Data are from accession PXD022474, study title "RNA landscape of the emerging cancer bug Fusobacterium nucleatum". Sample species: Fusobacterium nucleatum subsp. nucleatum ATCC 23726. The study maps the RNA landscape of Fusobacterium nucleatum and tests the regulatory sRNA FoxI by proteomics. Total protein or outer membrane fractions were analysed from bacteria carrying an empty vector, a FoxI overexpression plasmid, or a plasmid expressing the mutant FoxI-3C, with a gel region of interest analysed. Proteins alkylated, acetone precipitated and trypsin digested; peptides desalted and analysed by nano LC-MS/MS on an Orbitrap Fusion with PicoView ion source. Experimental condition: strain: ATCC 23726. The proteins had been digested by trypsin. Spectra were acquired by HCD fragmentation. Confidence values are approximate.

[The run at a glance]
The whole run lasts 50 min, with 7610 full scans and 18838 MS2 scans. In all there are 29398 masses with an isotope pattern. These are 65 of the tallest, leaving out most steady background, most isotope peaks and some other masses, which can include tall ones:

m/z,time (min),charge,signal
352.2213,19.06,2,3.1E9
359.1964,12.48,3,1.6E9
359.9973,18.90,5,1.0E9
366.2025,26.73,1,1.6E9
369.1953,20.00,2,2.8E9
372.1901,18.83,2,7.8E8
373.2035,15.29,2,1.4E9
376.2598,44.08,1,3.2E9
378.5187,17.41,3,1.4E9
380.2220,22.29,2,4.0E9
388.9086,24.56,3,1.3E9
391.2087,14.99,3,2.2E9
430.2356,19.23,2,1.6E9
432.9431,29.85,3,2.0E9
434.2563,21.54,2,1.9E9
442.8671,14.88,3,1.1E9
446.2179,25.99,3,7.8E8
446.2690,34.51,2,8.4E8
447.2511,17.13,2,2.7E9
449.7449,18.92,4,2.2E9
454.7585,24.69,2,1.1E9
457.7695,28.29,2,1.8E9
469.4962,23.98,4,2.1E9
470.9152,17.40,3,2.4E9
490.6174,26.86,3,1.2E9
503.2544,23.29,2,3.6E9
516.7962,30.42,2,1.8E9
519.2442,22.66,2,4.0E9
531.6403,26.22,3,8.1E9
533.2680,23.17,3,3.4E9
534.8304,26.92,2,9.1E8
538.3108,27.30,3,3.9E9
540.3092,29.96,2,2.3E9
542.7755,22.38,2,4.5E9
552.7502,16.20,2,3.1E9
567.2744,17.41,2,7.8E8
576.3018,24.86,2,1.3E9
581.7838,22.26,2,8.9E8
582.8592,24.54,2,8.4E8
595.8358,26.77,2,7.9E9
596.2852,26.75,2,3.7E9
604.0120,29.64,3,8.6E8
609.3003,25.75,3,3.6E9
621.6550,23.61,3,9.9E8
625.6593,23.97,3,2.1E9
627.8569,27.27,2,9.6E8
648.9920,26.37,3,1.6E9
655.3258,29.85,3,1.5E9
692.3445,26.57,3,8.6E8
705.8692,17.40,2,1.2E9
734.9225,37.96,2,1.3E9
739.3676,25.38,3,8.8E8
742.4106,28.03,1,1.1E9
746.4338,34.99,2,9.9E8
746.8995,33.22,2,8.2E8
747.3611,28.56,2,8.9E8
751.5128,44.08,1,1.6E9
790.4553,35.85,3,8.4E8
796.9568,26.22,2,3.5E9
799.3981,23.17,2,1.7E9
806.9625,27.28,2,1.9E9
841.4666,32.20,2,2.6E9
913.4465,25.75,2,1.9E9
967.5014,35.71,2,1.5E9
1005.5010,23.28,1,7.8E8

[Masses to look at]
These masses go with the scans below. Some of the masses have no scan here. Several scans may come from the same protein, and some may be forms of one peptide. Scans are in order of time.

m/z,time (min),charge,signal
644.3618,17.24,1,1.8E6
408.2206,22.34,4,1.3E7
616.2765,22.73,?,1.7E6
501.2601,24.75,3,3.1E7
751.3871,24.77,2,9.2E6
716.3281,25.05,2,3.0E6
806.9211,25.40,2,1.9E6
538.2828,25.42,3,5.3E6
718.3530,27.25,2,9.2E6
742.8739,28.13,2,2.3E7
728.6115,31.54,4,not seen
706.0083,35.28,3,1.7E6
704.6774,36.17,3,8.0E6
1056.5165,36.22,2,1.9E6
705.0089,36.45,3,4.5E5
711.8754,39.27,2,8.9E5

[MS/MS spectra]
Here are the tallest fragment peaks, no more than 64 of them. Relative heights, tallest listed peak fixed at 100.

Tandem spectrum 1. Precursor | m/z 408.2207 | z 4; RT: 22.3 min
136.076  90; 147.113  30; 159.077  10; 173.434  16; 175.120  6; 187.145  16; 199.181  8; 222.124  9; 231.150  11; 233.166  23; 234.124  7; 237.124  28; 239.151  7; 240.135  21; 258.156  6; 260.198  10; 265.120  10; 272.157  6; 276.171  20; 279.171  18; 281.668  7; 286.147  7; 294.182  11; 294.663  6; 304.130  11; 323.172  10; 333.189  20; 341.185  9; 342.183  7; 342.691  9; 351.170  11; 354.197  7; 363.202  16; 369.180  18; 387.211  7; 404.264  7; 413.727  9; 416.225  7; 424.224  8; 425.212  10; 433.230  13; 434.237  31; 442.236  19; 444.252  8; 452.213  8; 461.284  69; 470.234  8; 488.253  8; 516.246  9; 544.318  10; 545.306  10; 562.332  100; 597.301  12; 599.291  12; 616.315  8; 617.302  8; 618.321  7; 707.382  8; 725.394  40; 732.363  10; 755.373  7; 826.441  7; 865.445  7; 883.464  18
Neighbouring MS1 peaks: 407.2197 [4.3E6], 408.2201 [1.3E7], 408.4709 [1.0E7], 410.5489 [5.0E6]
Peptide: QKEFTLGTYTGTRK
Conf.: 0.99
From: SH3b domain-containing protein (HMPREF0397_0745, D5RC10)
Fragment assignments: 562.332: y5; 136.076: immonium Y; 461.284: y4; 725.394: y6; 147.113: y1; 237.124: int TY-CO; 240.135: b2-NH3; 442.236: y8^2+; 369.180: b3-NH3; 883.464: y8; 363.202: y6^2+; 433.230: y8-H2O^2+; 545.306: y5-NH3; 544.318: y5-H2O; 159.077: int GT; 265.120: int TY; 516.246: b4-NH3; 413.727: y7^2+; 616.315: b5-H2O; 707.382: y6-H2O; 826.441: y7; 239.151: b2-H2O; 354.197: y6-H2O^2+; 281.668: y5^2+; 404.264: y3; 416.225: int TGTR; 258.156: int TR

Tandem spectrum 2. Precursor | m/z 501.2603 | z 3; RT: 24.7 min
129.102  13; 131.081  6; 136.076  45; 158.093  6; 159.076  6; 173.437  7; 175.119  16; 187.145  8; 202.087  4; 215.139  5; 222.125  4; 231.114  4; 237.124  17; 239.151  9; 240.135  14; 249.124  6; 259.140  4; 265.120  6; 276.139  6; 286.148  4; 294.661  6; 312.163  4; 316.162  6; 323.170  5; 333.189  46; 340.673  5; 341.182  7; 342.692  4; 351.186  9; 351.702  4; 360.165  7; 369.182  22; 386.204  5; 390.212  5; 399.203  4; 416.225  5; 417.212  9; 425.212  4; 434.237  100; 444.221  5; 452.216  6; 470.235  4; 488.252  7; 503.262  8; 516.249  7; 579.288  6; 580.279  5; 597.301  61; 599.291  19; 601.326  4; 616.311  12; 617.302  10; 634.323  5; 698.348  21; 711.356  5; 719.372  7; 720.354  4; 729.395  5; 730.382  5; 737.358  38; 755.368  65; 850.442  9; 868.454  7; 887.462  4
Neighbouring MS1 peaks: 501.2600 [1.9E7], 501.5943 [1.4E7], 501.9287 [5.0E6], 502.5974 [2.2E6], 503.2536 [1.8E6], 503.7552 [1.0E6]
Relative to scan 1, this peptide measures about 128.09 Da lighter. Shifted by that mass: scan 1's y4 to 333.189 (y3 here), y5 to 434.237 (y4 here), y6 to 597.301 (y5 here), y7 to 698.348 (y6 here), y8 to 755.368 (y7 here).
Peptide: QKEFTLGTYTGTR
Conf.: 0.99
From: SH3b domain-containing protein (HMPREF0397_0745, D5RC10)
Fragment assignments: 434.237: y4; 755.368: y7; 597.301: y5; 333.189: y3; 136.076: immonium Y; 737.358: y7-H2O; 369.182: b3-NH3; 698.348: y6; 237.124: int TY-CO; 175.119: y1; 240.135: b2-NH3; 616.311: b5-H2O; 239.151: b2-H2O; 850.442: y8-H2O; 417.212: y4-NH3; 187.145: int TL-CO; 868.454: y8; 516.249: b4-NH3; 579.288: y5-H2O; 158.093: y1-NH3; 316.162: y3-NH3; 159.076: int GT; 265.120: int TY; 249.124: int FT; 131.081: int GT-CO; 215.139: int TL; 730.382: b6-NH3; 416.225: y4-H2O; 729.395: b6-H2O; 580.279: y5-NH3; 634.323: b5; 386.204: b3; 340.673: y6-H2O^2+; 887.462: b8-H2O; 259.140: y2-NH3; 231.114: int FT-H2O

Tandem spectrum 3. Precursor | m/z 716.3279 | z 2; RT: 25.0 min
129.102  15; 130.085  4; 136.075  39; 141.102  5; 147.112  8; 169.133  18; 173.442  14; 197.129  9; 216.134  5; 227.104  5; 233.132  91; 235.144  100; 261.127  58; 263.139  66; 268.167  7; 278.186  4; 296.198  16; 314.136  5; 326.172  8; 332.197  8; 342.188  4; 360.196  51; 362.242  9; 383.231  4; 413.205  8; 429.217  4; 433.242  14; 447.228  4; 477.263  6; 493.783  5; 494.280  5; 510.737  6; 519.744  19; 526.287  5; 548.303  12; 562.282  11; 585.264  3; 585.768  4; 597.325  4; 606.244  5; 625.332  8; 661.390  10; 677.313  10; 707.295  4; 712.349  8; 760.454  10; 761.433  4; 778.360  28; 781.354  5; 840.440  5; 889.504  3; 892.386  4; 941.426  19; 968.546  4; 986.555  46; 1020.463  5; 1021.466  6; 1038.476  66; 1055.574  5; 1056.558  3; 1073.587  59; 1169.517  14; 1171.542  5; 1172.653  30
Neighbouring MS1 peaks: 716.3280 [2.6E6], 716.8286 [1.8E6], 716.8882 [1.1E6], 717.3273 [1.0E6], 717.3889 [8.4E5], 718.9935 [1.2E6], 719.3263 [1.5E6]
Peptide: YVMPYTDETGQK
Conf.: 0.99
From: SH3b domain-containing protein (HMPREF0397_0745, D5RC10)
Fragment assignments: 235.144: a2; 263.139: b2; 1038.476: y9; 136.075: immonium Y; 778.360: y7; 941.426: y8; 519.744: y9^2+; 129.102: y1-H2O; 1169.517: y10; 433.242: y4; 562.282: y5; 677.313: y6; 332.197: y3; 147.112: y1; 510.737: y9-H2O^2+; 1021.466: y9-H2O 13C; 1020.463: y9-H2O; 606.244: int PYTDE; 585.768: y10^2+ 13C; 707.295: int PYTDET; 130.085: y1-NH3; 585.264: y10^2+
Probably co-isolated: M[Oxidation]LVSPEVLADSKK/2 at m/z 716.89, with 261.127: b2; 360.196: b3; 362.242: y3; 447.228: b4; 548.303: y5; 661.390: y6; 760.454: y7; 889.504: y8; 986.555: y9; 1073.587: y10; 1172.653: y11

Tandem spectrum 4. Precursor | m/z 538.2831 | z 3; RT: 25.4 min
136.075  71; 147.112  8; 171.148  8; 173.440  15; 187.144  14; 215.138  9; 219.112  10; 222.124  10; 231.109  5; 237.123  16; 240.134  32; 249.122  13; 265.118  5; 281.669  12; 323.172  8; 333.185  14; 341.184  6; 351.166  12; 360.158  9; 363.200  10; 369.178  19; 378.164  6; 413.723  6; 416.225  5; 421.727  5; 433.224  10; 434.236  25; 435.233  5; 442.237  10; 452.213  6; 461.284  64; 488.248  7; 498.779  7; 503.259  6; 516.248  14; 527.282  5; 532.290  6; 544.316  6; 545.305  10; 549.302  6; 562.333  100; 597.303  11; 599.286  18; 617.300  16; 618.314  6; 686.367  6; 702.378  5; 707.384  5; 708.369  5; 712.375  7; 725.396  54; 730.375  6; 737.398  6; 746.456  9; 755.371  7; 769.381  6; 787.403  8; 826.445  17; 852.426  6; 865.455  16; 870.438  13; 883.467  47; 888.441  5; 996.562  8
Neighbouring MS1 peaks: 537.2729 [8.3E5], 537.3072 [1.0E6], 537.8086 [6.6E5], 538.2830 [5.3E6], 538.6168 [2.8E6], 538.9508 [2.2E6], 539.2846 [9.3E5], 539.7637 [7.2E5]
Relative to scan 1, the neutral mass is about 17.03 Da lighter. The peaks in common include that scan's y5, y5^2+, y6, y6^2+, y7, y7^2+, y8 and y8^2+.
Peptide: [Gln->pyro-Glu]-QKEFTLGTYTGTRK
Conf.: 0.99
From: SH3b domain-containing protein (HMPREF0397_0745, D5RC10)
Fragment assignments: 562.333: y5; 136.075: immonium Y; 461.284: y4; 725.396: y6; 883.467: y8; 240.134: b2; 369.178: b3; 599.286: b5-H2O; 826.445: y7; 865.455: y8-H2O; 617.300: b5; 237.123: int TY-CO; 187.144: int TL-CO; 516.248: b4; 249.122: int FT; 870.438: b8-H2O; 351.166: b3-H2O; 281.669: y5^2+; 363.200: y6^2+; 545.305: y5-NH3; 442.237: y8^2+; 433.224: y8-H2O^2+; 222.124: b2-H2O; 215.138: int TL; 360.158: int EFT-H2O; 787.403: b7; 147.112: y1; 996.562: y9; 712.375: b6-H2O; 498.779: y9^2+; 341.184: a3; 378.164: int EFT; 544.316: y5-H2O; 769.381: b7-H2O; 730.375: b6; 413.723: y7^2+; 549.302: y10^2+; 416.225: int TGTR; 265.118: int TY; 707.384: y6-H2O; 708.369: y6-NH3; 888.441: b8

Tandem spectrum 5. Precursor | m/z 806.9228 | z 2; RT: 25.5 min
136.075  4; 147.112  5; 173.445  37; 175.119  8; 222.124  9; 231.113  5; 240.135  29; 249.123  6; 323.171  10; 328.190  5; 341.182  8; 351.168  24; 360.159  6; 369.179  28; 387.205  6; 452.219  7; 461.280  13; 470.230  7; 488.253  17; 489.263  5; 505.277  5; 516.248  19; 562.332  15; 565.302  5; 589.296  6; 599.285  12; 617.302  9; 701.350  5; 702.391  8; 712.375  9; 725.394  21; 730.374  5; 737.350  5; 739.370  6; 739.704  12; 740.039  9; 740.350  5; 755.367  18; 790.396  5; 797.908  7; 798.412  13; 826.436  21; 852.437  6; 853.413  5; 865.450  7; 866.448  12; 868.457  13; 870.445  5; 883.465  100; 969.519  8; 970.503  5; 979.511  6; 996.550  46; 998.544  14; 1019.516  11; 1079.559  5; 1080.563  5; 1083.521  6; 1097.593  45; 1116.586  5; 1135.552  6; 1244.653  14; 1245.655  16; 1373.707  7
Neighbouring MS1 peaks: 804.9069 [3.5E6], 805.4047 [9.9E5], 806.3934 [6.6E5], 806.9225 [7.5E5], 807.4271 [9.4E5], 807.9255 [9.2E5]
The same neutral mass as scan 4, at another charge and at about the same time. Shared peaks include scan 4's b6, y1, y4, y5, y6, y7, y8 and y9.
Peptide: [Gln->pyro-Glu]-QKEFTLGTYTGTRK
Conf.: 0.99
From: SH3b domain-containing protein (HMPREF0397_0745, D5RC10)
Fragment assignments: 883.465: y8; 996.550: y9; 1097.593: y10; 240.135: b2; 369.179: b3; 351.168: b3-H2O; 826.436: y7; 725.394: y6; 516.248: b4; 488.253: a4; 1245.655: y11 13C; 562.332: y5; 1244.653: y11; 798.412: p-NH3^2+; 461.280: y4; 599.285: b5-H2O; 866.448: y8-NH3; 222.124: b2-H2O; 712.375: b6-H2O; 617.302: b5; 341.182: a3; 1373.707: y12; 865.450: y8-H2O; 797.908: p-H2O^2+; 979.511: y9-NH3; 589.296: a5; 1135.552: b10-NH3; 249.123: int FT; 147.112: y1; 1080.563: y10-NH3; 730.374: b6; 870.445: b8-H2O; 231.113: int FT-H2O; 136.075: immonium Y

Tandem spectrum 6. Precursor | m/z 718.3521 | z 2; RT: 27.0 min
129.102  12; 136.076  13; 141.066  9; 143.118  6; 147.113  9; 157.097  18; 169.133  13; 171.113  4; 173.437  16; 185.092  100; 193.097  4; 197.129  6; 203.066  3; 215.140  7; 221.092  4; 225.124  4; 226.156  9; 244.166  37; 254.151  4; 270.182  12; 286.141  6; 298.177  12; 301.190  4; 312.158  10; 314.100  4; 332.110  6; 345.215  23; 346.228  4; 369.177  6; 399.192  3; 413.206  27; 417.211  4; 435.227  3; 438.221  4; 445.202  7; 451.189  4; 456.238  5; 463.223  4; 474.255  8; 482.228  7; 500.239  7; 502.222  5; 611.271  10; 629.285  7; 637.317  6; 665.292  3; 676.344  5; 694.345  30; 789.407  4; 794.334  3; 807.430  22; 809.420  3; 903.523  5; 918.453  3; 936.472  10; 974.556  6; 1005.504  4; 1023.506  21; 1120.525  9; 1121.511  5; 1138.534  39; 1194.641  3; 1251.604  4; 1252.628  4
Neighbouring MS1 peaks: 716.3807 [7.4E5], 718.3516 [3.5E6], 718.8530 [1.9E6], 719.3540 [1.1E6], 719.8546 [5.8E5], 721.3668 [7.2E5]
Peptide: [Delta:H(2)C(2)]-TGIDSELGYETPK
Conf.: 0.90
From: SH3b domain-containing protein (HMPREF0397_0745, D5RC10)
Fragment assignments: 185.092: b2; 1138.534: y10; 244.166: y2; 694.345: y6; 413.206: b4; 345.215: y3; 807.430: y7; 1023.506: y9; 157.097: a2; 136.076: immonium Y; 270.182: a3; 129.102: y1-H2O; 298.177: b3; 936.472: y8; 611.271: b6-H2O; 147.113: y1; 226.156: y2-H2O; 1120.525: y10-H2O; 474.255: y4; 482.228: b5-H2O; 629.285: b6; 500.239: b5; 637.317: y5; 332.110: int DSE; 286.141: int GID; 143.118: int GI-CO; 1121.511: y10-NH3; 1005.504: y9-H2O; 1251.604: y11; 314.100: int DSE-H2O; 193.097: int GY-CO; 221.092: int GY; 789.407: y7-H2O; 171.113: int GI; 463.223: int ELGY; 918.453: y8-H2O; 203.066: int DS

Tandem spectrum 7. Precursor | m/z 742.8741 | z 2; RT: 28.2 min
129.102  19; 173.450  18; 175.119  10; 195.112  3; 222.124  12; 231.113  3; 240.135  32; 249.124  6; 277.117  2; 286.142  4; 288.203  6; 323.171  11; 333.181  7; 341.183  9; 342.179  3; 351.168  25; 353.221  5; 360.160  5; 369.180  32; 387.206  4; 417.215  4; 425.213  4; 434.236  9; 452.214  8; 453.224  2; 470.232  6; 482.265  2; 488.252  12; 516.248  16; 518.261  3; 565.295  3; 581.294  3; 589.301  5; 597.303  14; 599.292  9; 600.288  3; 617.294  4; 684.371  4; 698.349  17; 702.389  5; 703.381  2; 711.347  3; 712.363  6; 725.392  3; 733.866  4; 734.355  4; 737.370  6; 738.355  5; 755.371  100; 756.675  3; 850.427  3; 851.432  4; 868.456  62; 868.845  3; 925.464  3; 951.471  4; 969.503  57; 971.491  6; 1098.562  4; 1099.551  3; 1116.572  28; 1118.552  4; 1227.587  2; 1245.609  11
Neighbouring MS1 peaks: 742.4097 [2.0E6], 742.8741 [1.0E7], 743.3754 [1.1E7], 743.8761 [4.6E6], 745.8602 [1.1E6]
Against scan 2, the neutral mass is about 17.03 Da lighter. Shared peaks include scan 2's y1, y4, y5, y6, y7 and y8. Moved by the same mass: scan 2's b3 to 369.180, b5 to 617.294.
Peptide: [Gln->pyro-Glu]-QKEFTLGTYTGTR
Conf.: 0.99
From: SH3b domain-containing protein (HMPREF0397_0745, D5RC10)
Fragment assignments: 755.371: y7; 868.456: y8; 969.503: y9; 369.180: b3; 240.135: b2; 1116.572: y10; 351.168: b3-H2O; 698.349: y6; 516.248: b4; 597.303: y5; 222.124: b2-H2O; 488.252: a4; 1245.609: y11; 175.119: y1; 434.236: y4; 341.183: a3; 712.363: b6-H2O; 249.124: int FT; 589.301: a5; 733.866: p-H2O^2+; 417.215: y4-NH3; 1098.562: y10-H2O; 851.432: y8-NH3; 617.294: b5; 734.355: p-NH3^2+; 1099.551: y10-NH3; 231.113: int FT-H2O; 277.117: int EF

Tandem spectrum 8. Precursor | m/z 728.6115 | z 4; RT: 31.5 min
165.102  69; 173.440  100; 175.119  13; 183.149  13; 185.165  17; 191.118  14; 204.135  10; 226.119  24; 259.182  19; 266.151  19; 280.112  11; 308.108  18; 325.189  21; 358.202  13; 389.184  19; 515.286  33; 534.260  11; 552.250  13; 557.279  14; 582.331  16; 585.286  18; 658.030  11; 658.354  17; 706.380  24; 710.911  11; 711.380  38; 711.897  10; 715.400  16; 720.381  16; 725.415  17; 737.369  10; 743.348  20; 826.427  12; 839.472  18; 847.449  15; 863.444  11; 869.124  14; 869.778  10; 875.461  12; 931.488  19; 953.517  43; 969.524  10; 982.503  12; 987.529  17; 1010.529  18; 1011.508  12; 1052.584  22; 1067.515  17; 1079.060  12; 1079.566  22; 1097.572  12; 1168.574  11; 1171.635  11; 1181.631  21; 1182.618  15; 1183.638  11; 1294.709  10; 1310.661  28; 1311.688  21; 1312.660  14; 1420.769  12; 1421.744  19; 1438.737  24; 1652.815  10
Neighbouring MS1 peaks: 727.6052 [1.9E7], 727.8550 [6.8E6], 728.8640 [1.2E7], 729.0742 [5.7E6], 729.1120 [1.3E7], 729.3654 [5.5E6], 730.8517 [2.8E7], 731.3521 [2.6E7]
Peptide: FC[Carbamidomethyl]GGGYLHGTPINVQEEVNKEFFLR
Conf.: 0.99
From: SH3b domain-containing protein (HMPREF0397_0745, D5RC10)
Fragment assignments: 953.517: y7; 711.380: y5; 1310.661: y10; 1438.737: y11; 1052.584: y8; 1079.566: y18^2+ 13C; 1181.631: y9; 325.189: int PIN; 931.488: y15^2+; 308.108: b2; 839.472: y6; 1010.529: y17^2+; 582.331: y4; 175.119: y1; 826.427: y13^2+; 1079.060: y18^2+; 280.112: a2

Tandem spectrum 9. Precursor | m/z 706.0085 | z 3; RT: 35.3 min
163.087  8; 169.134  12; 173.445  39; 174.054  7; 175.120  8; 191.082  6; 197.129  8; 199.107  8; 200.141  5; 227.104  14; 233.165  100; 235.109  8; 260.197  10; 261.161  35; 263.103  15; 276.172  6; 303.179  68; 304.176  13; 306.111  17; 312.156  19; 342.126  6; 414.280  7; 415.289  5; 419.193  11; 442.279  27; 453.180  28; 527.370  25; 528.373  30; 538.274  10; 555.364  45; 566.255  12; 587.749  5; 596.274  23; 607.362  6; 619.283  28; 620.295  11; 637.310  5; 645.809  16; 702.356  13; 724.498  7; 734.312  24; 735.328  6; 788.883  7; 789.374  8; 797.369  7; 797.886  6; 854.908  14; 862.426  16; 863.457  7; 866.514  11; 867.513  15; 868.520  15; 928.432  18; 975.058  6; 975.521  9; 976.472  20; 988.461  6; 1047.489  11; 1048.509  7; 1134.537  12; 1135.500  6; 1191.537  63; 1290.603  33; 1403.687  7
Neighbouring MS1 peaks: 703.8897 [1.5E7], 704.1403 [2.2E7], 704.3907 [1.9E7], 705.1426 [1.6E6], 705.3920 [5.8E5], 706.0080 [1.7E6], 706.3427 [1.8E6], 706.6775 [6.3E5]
Peptide: FLFDW[Trp->Kynurenin]LVGSANKDSNDQR
Conf.: 0.85
From: SH3b domain-containing protein (HMPREF0397_0745, D5RC10)
Fragment assignments: 233.165: a2; 303.179: y2; 1191.537: y11; 261.161: b2; 1290.603: y12; 619.283: y5; 453.180: int FDW[Trp->Kynurenin]; 734.312: y6; 596.274: y11^2+; 976.472: y17-NH3^2+; 928.432: y16^2+; 306.111: int DW[Trp->Kynurenin]; 645.809: y12^2+; 263.103: int FD; 854.908: y15^2+; 702.356: y13^2+; 419.193: int DW[Trp->Kynurenin]L; 1047.489: y9; 175.120: y1; 235.109: int FD-CO; 1403.687: y13; 788.883: y14-NH3^2+

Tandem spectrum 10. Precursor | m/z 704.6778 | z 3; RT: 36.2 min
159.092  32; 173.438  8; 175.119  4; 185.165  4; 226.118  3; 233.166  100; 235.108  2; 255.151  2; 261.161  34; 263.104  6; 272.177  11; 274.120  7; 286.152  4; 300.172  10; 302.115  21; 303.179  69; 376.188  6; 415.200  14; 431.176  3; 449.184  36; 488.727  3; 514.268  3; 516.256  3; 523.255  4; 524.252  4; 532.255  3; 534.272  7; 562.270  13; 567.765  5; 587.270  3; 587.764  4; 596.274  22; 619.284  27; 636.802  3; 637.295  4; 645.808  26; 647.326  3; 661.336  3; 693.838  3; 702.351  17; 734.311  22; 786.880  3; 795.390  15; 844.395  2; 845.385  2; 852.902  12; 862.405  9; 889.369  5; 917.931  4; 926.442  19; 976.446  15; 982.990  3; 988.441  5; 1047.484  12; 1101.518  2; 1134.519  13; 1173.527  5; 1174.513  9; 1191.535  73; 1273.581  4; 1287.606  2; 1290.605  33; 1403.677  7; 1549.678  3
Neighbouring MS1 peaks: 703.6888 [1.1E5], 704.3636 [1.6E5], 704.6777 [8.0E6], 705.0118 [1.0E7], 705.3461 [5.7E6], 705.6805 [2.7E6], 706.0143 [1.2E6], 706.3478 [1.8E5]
Compared with scan 9, the neutral mass is about 3.99 Da lighter. The peaks in common include that scan's y6, y9, y11, y11^2+, y12, y12^2+, y13 and y13^2+. Moved by the same mass, divided by the ion's charge: that scan's y15^2+ to 852.902, y16^2+ to 926.442.
Peptide: FLFDWLVGSANKDSNDQR
Conf.: 0.99
From: SH3b domain-containing protein (HMPREF0397_0745, D5RC10)
Fragment assignments: 233.166: a2; 1191.535: y11; 303.179: y2; 449.184: int FDW; 261.161: b2; 1290.605: y12; 159.092: immonium W; 619.284: y5; 645.808: y12^2+; 734.311: y6; 596.274: y11^2+; 302.115: int DW; 926.442: y16^2+; 702.351: y13^2+; 976.446: y8; 795.390: y14^2+; 415.200: int DWL; 562.270: int LFDW; 1134.519: y10; 1047.484: y9; 852.902: y15^2+; 272.177: int WL-CO; 300.172: int WL; 1174.513: y11-NH3; 862.405: y7; 1403.677: y13; 274.120: int DW-CO; 263.104: int FD; 376.188: int LFD; 567.765: y10^2+; 1173.527: y11-H2O; 175.119: y1; 1273.581: y12-NH3; 587.764: y11-NH3^2+; 637.295: y12-NH3^2+; 523.255: b4; 917.931: y16-NH3^2+; 286.152: y2-NH3; 524.252: y9^2+; 693.838: y13-NH3^2+; 982.990: y17^2+; 514.268: int DWLV; 786.880: y14-NH3^2+; 636.802: y12-H2O^2+; 587.270: y11-H2O^2+; 488.727: y8^2+; 532.255: y4; 844.395: y7-H2O; 235.108: int FD-CO; 845.385: y7-NH3

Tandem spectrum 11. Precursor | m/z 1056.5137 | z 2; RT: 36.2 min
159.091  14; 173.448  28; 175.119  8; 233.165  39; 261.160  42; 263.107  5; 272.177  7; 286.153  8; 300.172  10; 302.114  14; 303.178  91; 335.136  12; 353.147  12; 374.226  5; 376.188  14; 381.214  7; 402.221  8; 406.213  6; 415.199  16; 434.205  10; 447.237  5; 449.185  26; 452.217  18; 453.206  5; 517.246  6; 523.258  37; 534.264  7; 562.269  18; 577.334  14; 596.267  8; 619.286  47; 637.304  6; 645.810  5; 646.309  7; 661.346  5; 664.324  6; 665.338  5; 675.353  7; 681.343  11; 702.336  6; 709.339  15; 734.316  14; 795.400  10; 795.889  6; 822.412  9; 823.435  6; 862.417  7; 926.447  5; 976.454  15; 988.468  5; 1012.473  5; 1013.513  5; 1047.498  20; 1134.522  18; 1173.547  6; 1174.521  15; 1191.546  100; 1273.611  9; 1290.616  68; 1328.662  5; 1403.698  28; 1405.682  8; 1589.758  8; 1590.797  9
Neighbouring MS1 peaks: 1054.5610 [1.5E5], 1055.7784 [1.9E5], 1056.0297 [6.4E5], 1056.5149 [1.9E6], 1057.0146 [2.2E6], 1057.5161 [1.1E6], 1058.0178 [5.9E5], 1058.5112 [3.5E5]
The same neutral mass as scan 10, in a different charge state and at about the same time. Recurring here: that scan's y11, y11^2+, y12, y12^2+, y13, y13^2+, y14^2+ and y16^2+.
Peptide: FLFDWLVGSANKDSNDQR
Conf.: 0.99
From: SH3b domain-containing protein (HMPREF0397_0745, D5RC10)
Fragment assignments: 1191.546: y11; 303.178: y2; 1290.616: y12; 619.286: y5; 261.160: b2; 233.165: a2; 523.258: b4; 1403.698: y13; 449.185: int FDW; 1047.498: y9; 1134.522: y10; 562.269: int LFDW; 415.199: int DWL; 709.339: b5; 976.454: y8; 1174.521: y11-NH3; 734.316: y6; 159.091: immonium W; 376.188: int LFD; 302.114: int DW; 681.343: b12-NH3^2+; 300.172: int WL; 795.400: y14^2+; 822.412: b6; 1273.611: y12-NH3; 1589.758: y14; 175.119: y1; 596.267: y11^2+; 286.153: y2-NH3; 862.417: y7; 272.177: int WL-CO; 646.309: y12^2+ 13C; 702.336: y13^2+; 637.304: y12-NH3^2+; 1173.547: y11-H2O; 645.810: y12^2+; 926.447: y16^2+; 263.107: int FD

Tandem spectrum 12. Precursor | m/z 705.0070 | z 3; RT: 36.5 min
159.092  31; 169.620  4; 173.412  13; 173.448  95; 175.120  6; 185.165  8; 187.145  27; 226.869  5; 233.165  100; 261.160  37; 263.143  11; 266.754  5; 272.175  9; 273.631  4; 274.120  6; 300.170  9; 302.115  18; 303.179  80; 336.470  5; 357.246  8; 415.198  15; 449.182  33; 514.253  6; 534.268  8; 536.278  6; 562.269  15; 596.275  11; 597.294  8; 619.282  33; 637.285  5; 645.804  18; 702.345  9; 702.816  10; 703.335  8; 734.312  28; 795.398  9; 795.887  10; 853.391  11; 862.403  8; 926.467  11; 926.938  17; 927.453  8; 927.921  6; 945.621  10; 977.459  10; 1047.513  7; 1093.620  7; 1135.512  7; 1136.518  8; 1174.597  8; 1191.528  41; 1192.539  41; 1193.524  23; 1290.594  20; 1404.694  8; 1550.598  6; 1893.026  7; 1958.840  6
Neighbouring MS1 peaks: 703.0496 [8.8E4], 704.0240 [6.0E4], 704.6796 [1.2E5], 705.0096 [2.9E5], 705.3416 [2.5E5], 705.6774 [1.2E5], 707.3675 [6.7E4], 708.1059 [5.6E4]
Peptide: not identified

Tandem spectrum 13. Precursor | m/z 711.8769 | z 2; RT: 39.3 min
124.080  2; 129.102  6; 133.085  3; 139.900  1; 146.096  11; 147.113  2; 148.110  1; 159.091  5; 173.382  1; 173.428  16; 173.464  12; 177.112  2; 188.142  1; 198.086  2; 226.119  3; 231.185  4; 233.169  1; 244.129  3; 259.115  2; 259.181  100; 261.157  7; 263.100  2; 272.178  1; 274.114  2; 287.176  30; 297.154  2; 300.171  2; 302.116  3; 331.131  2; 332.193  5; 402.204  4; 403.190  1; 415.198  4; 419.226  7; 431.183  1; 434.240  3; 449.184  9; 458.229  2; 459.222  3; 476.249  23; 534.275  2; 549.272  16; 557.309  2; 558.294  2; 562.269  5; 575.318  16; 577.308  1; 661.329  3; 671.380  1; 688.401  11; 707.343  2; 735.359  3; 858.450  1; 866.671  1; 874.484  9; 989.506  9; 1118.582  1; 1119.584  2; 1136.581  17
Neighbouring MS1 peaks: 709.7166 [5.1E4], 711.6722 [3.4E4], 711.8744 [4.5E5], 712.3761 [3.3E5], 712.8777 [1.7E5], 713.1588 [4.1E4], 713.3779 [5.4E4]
Peptide: [Delta:H(2)C(2)]-FLFDWLVGSANK
Conf.: 0.85
From: SH3b domain-containing protein (HMPREF0397_0745, D5RC10)
Fragment assignments: 259.181: a2; 287.176: b2; 476.249: y5; 1136.581: y10; 575.318: y6; 549.272: b4; 688.401: y7; 146.096: a1; 874.484: y8; 449.184: int FDW; 989.506: y9; 261.157: y2; 419.226: y4; 129.102: y1-H2O; 159.091: immonium W; 562.269: int LFDW; 332.193: y3; 415.198: int DWL; 402.204: y4-NH3; 244.129: y2-NH3; 735.359: b5; 302.116: int DW; 434.240: b3; 459.222: y5-NH3; 147.113: y1; 300.171: int WL; 558.294: y6-NH3; 557.309: y6-H2O; 1118.582: y10-H2O; 671.380: y7-NH3; 272.178: int WL-CO

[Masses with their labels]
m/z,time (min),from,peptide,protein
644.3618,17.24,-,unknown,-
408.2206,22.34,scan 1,QKEFTLGTYTGTRK,SH3b domain-containing protein (D5RC10)
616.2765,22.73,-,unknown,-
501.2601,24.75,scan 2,QKEFTLGTYTGTR,SH3b domain-containing protein (D5RC10)
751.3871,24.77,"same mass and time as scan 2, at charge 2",QKEFTLGTYTGTR,SH3b domain-containing protein (D5RC10)
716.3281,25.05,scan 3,YVMPYTDETGQK,SH3b domain-containing protein (D5RC10)
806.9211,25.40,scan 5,[Gln->pyro-Glu]-QKEFTLGTYTGTRK,SH3b domain-containing protein (D5RC10)
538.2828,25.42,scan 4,[Gln->pyro-Glu]-QKEFTLGTYTGTRK,SH3b domain-containing protein (D5RC10)
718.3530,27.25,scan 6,[Delta:H(2)C(2)]-TGIDSELGYETPK,SH3b domain-containing protein (D5RC10)
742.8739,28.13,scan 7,[Gln->pyro-Glu]-QKEFTLGTYTGTR,SH3b domain-containing protein (D5RC10)
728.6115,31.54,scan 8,FC[Carbamidomethyl]GGGYLHGTPINVQEEVNKEFFLR,SH3b domain-containing protein (D5RC10)
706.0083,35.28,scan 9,FLFDW[Trp->Kynurenin]LVGSANKDSNDQR,SH3b domain-containing protein (D5RC10)
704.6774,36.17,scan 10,FLFDWLVGSANKDSNDQR,SH3b domain-containing protein (D5RC10)
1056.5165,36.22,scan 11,FLFDWLVGSANKDSNDQR,SH3b domain-containing protein (D5RC10)
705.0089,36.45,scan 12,unknown,-
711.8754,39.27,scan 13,[Delta:H(2)C(2)]-FLFDWLVGSANK,SH3b domain-containing protein (D5RC10)

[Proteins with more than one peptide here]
- Scans 1, 2, 3, 4, 5, 6, 7, 8, 9, 10, 11 and 13: 7 peptides of SH3b domain-containing protein (HMPREF0397_0745, D5RC10). These scans cover residues 281-293, 303-314, 324-362 and 373-390 of its 400 residues.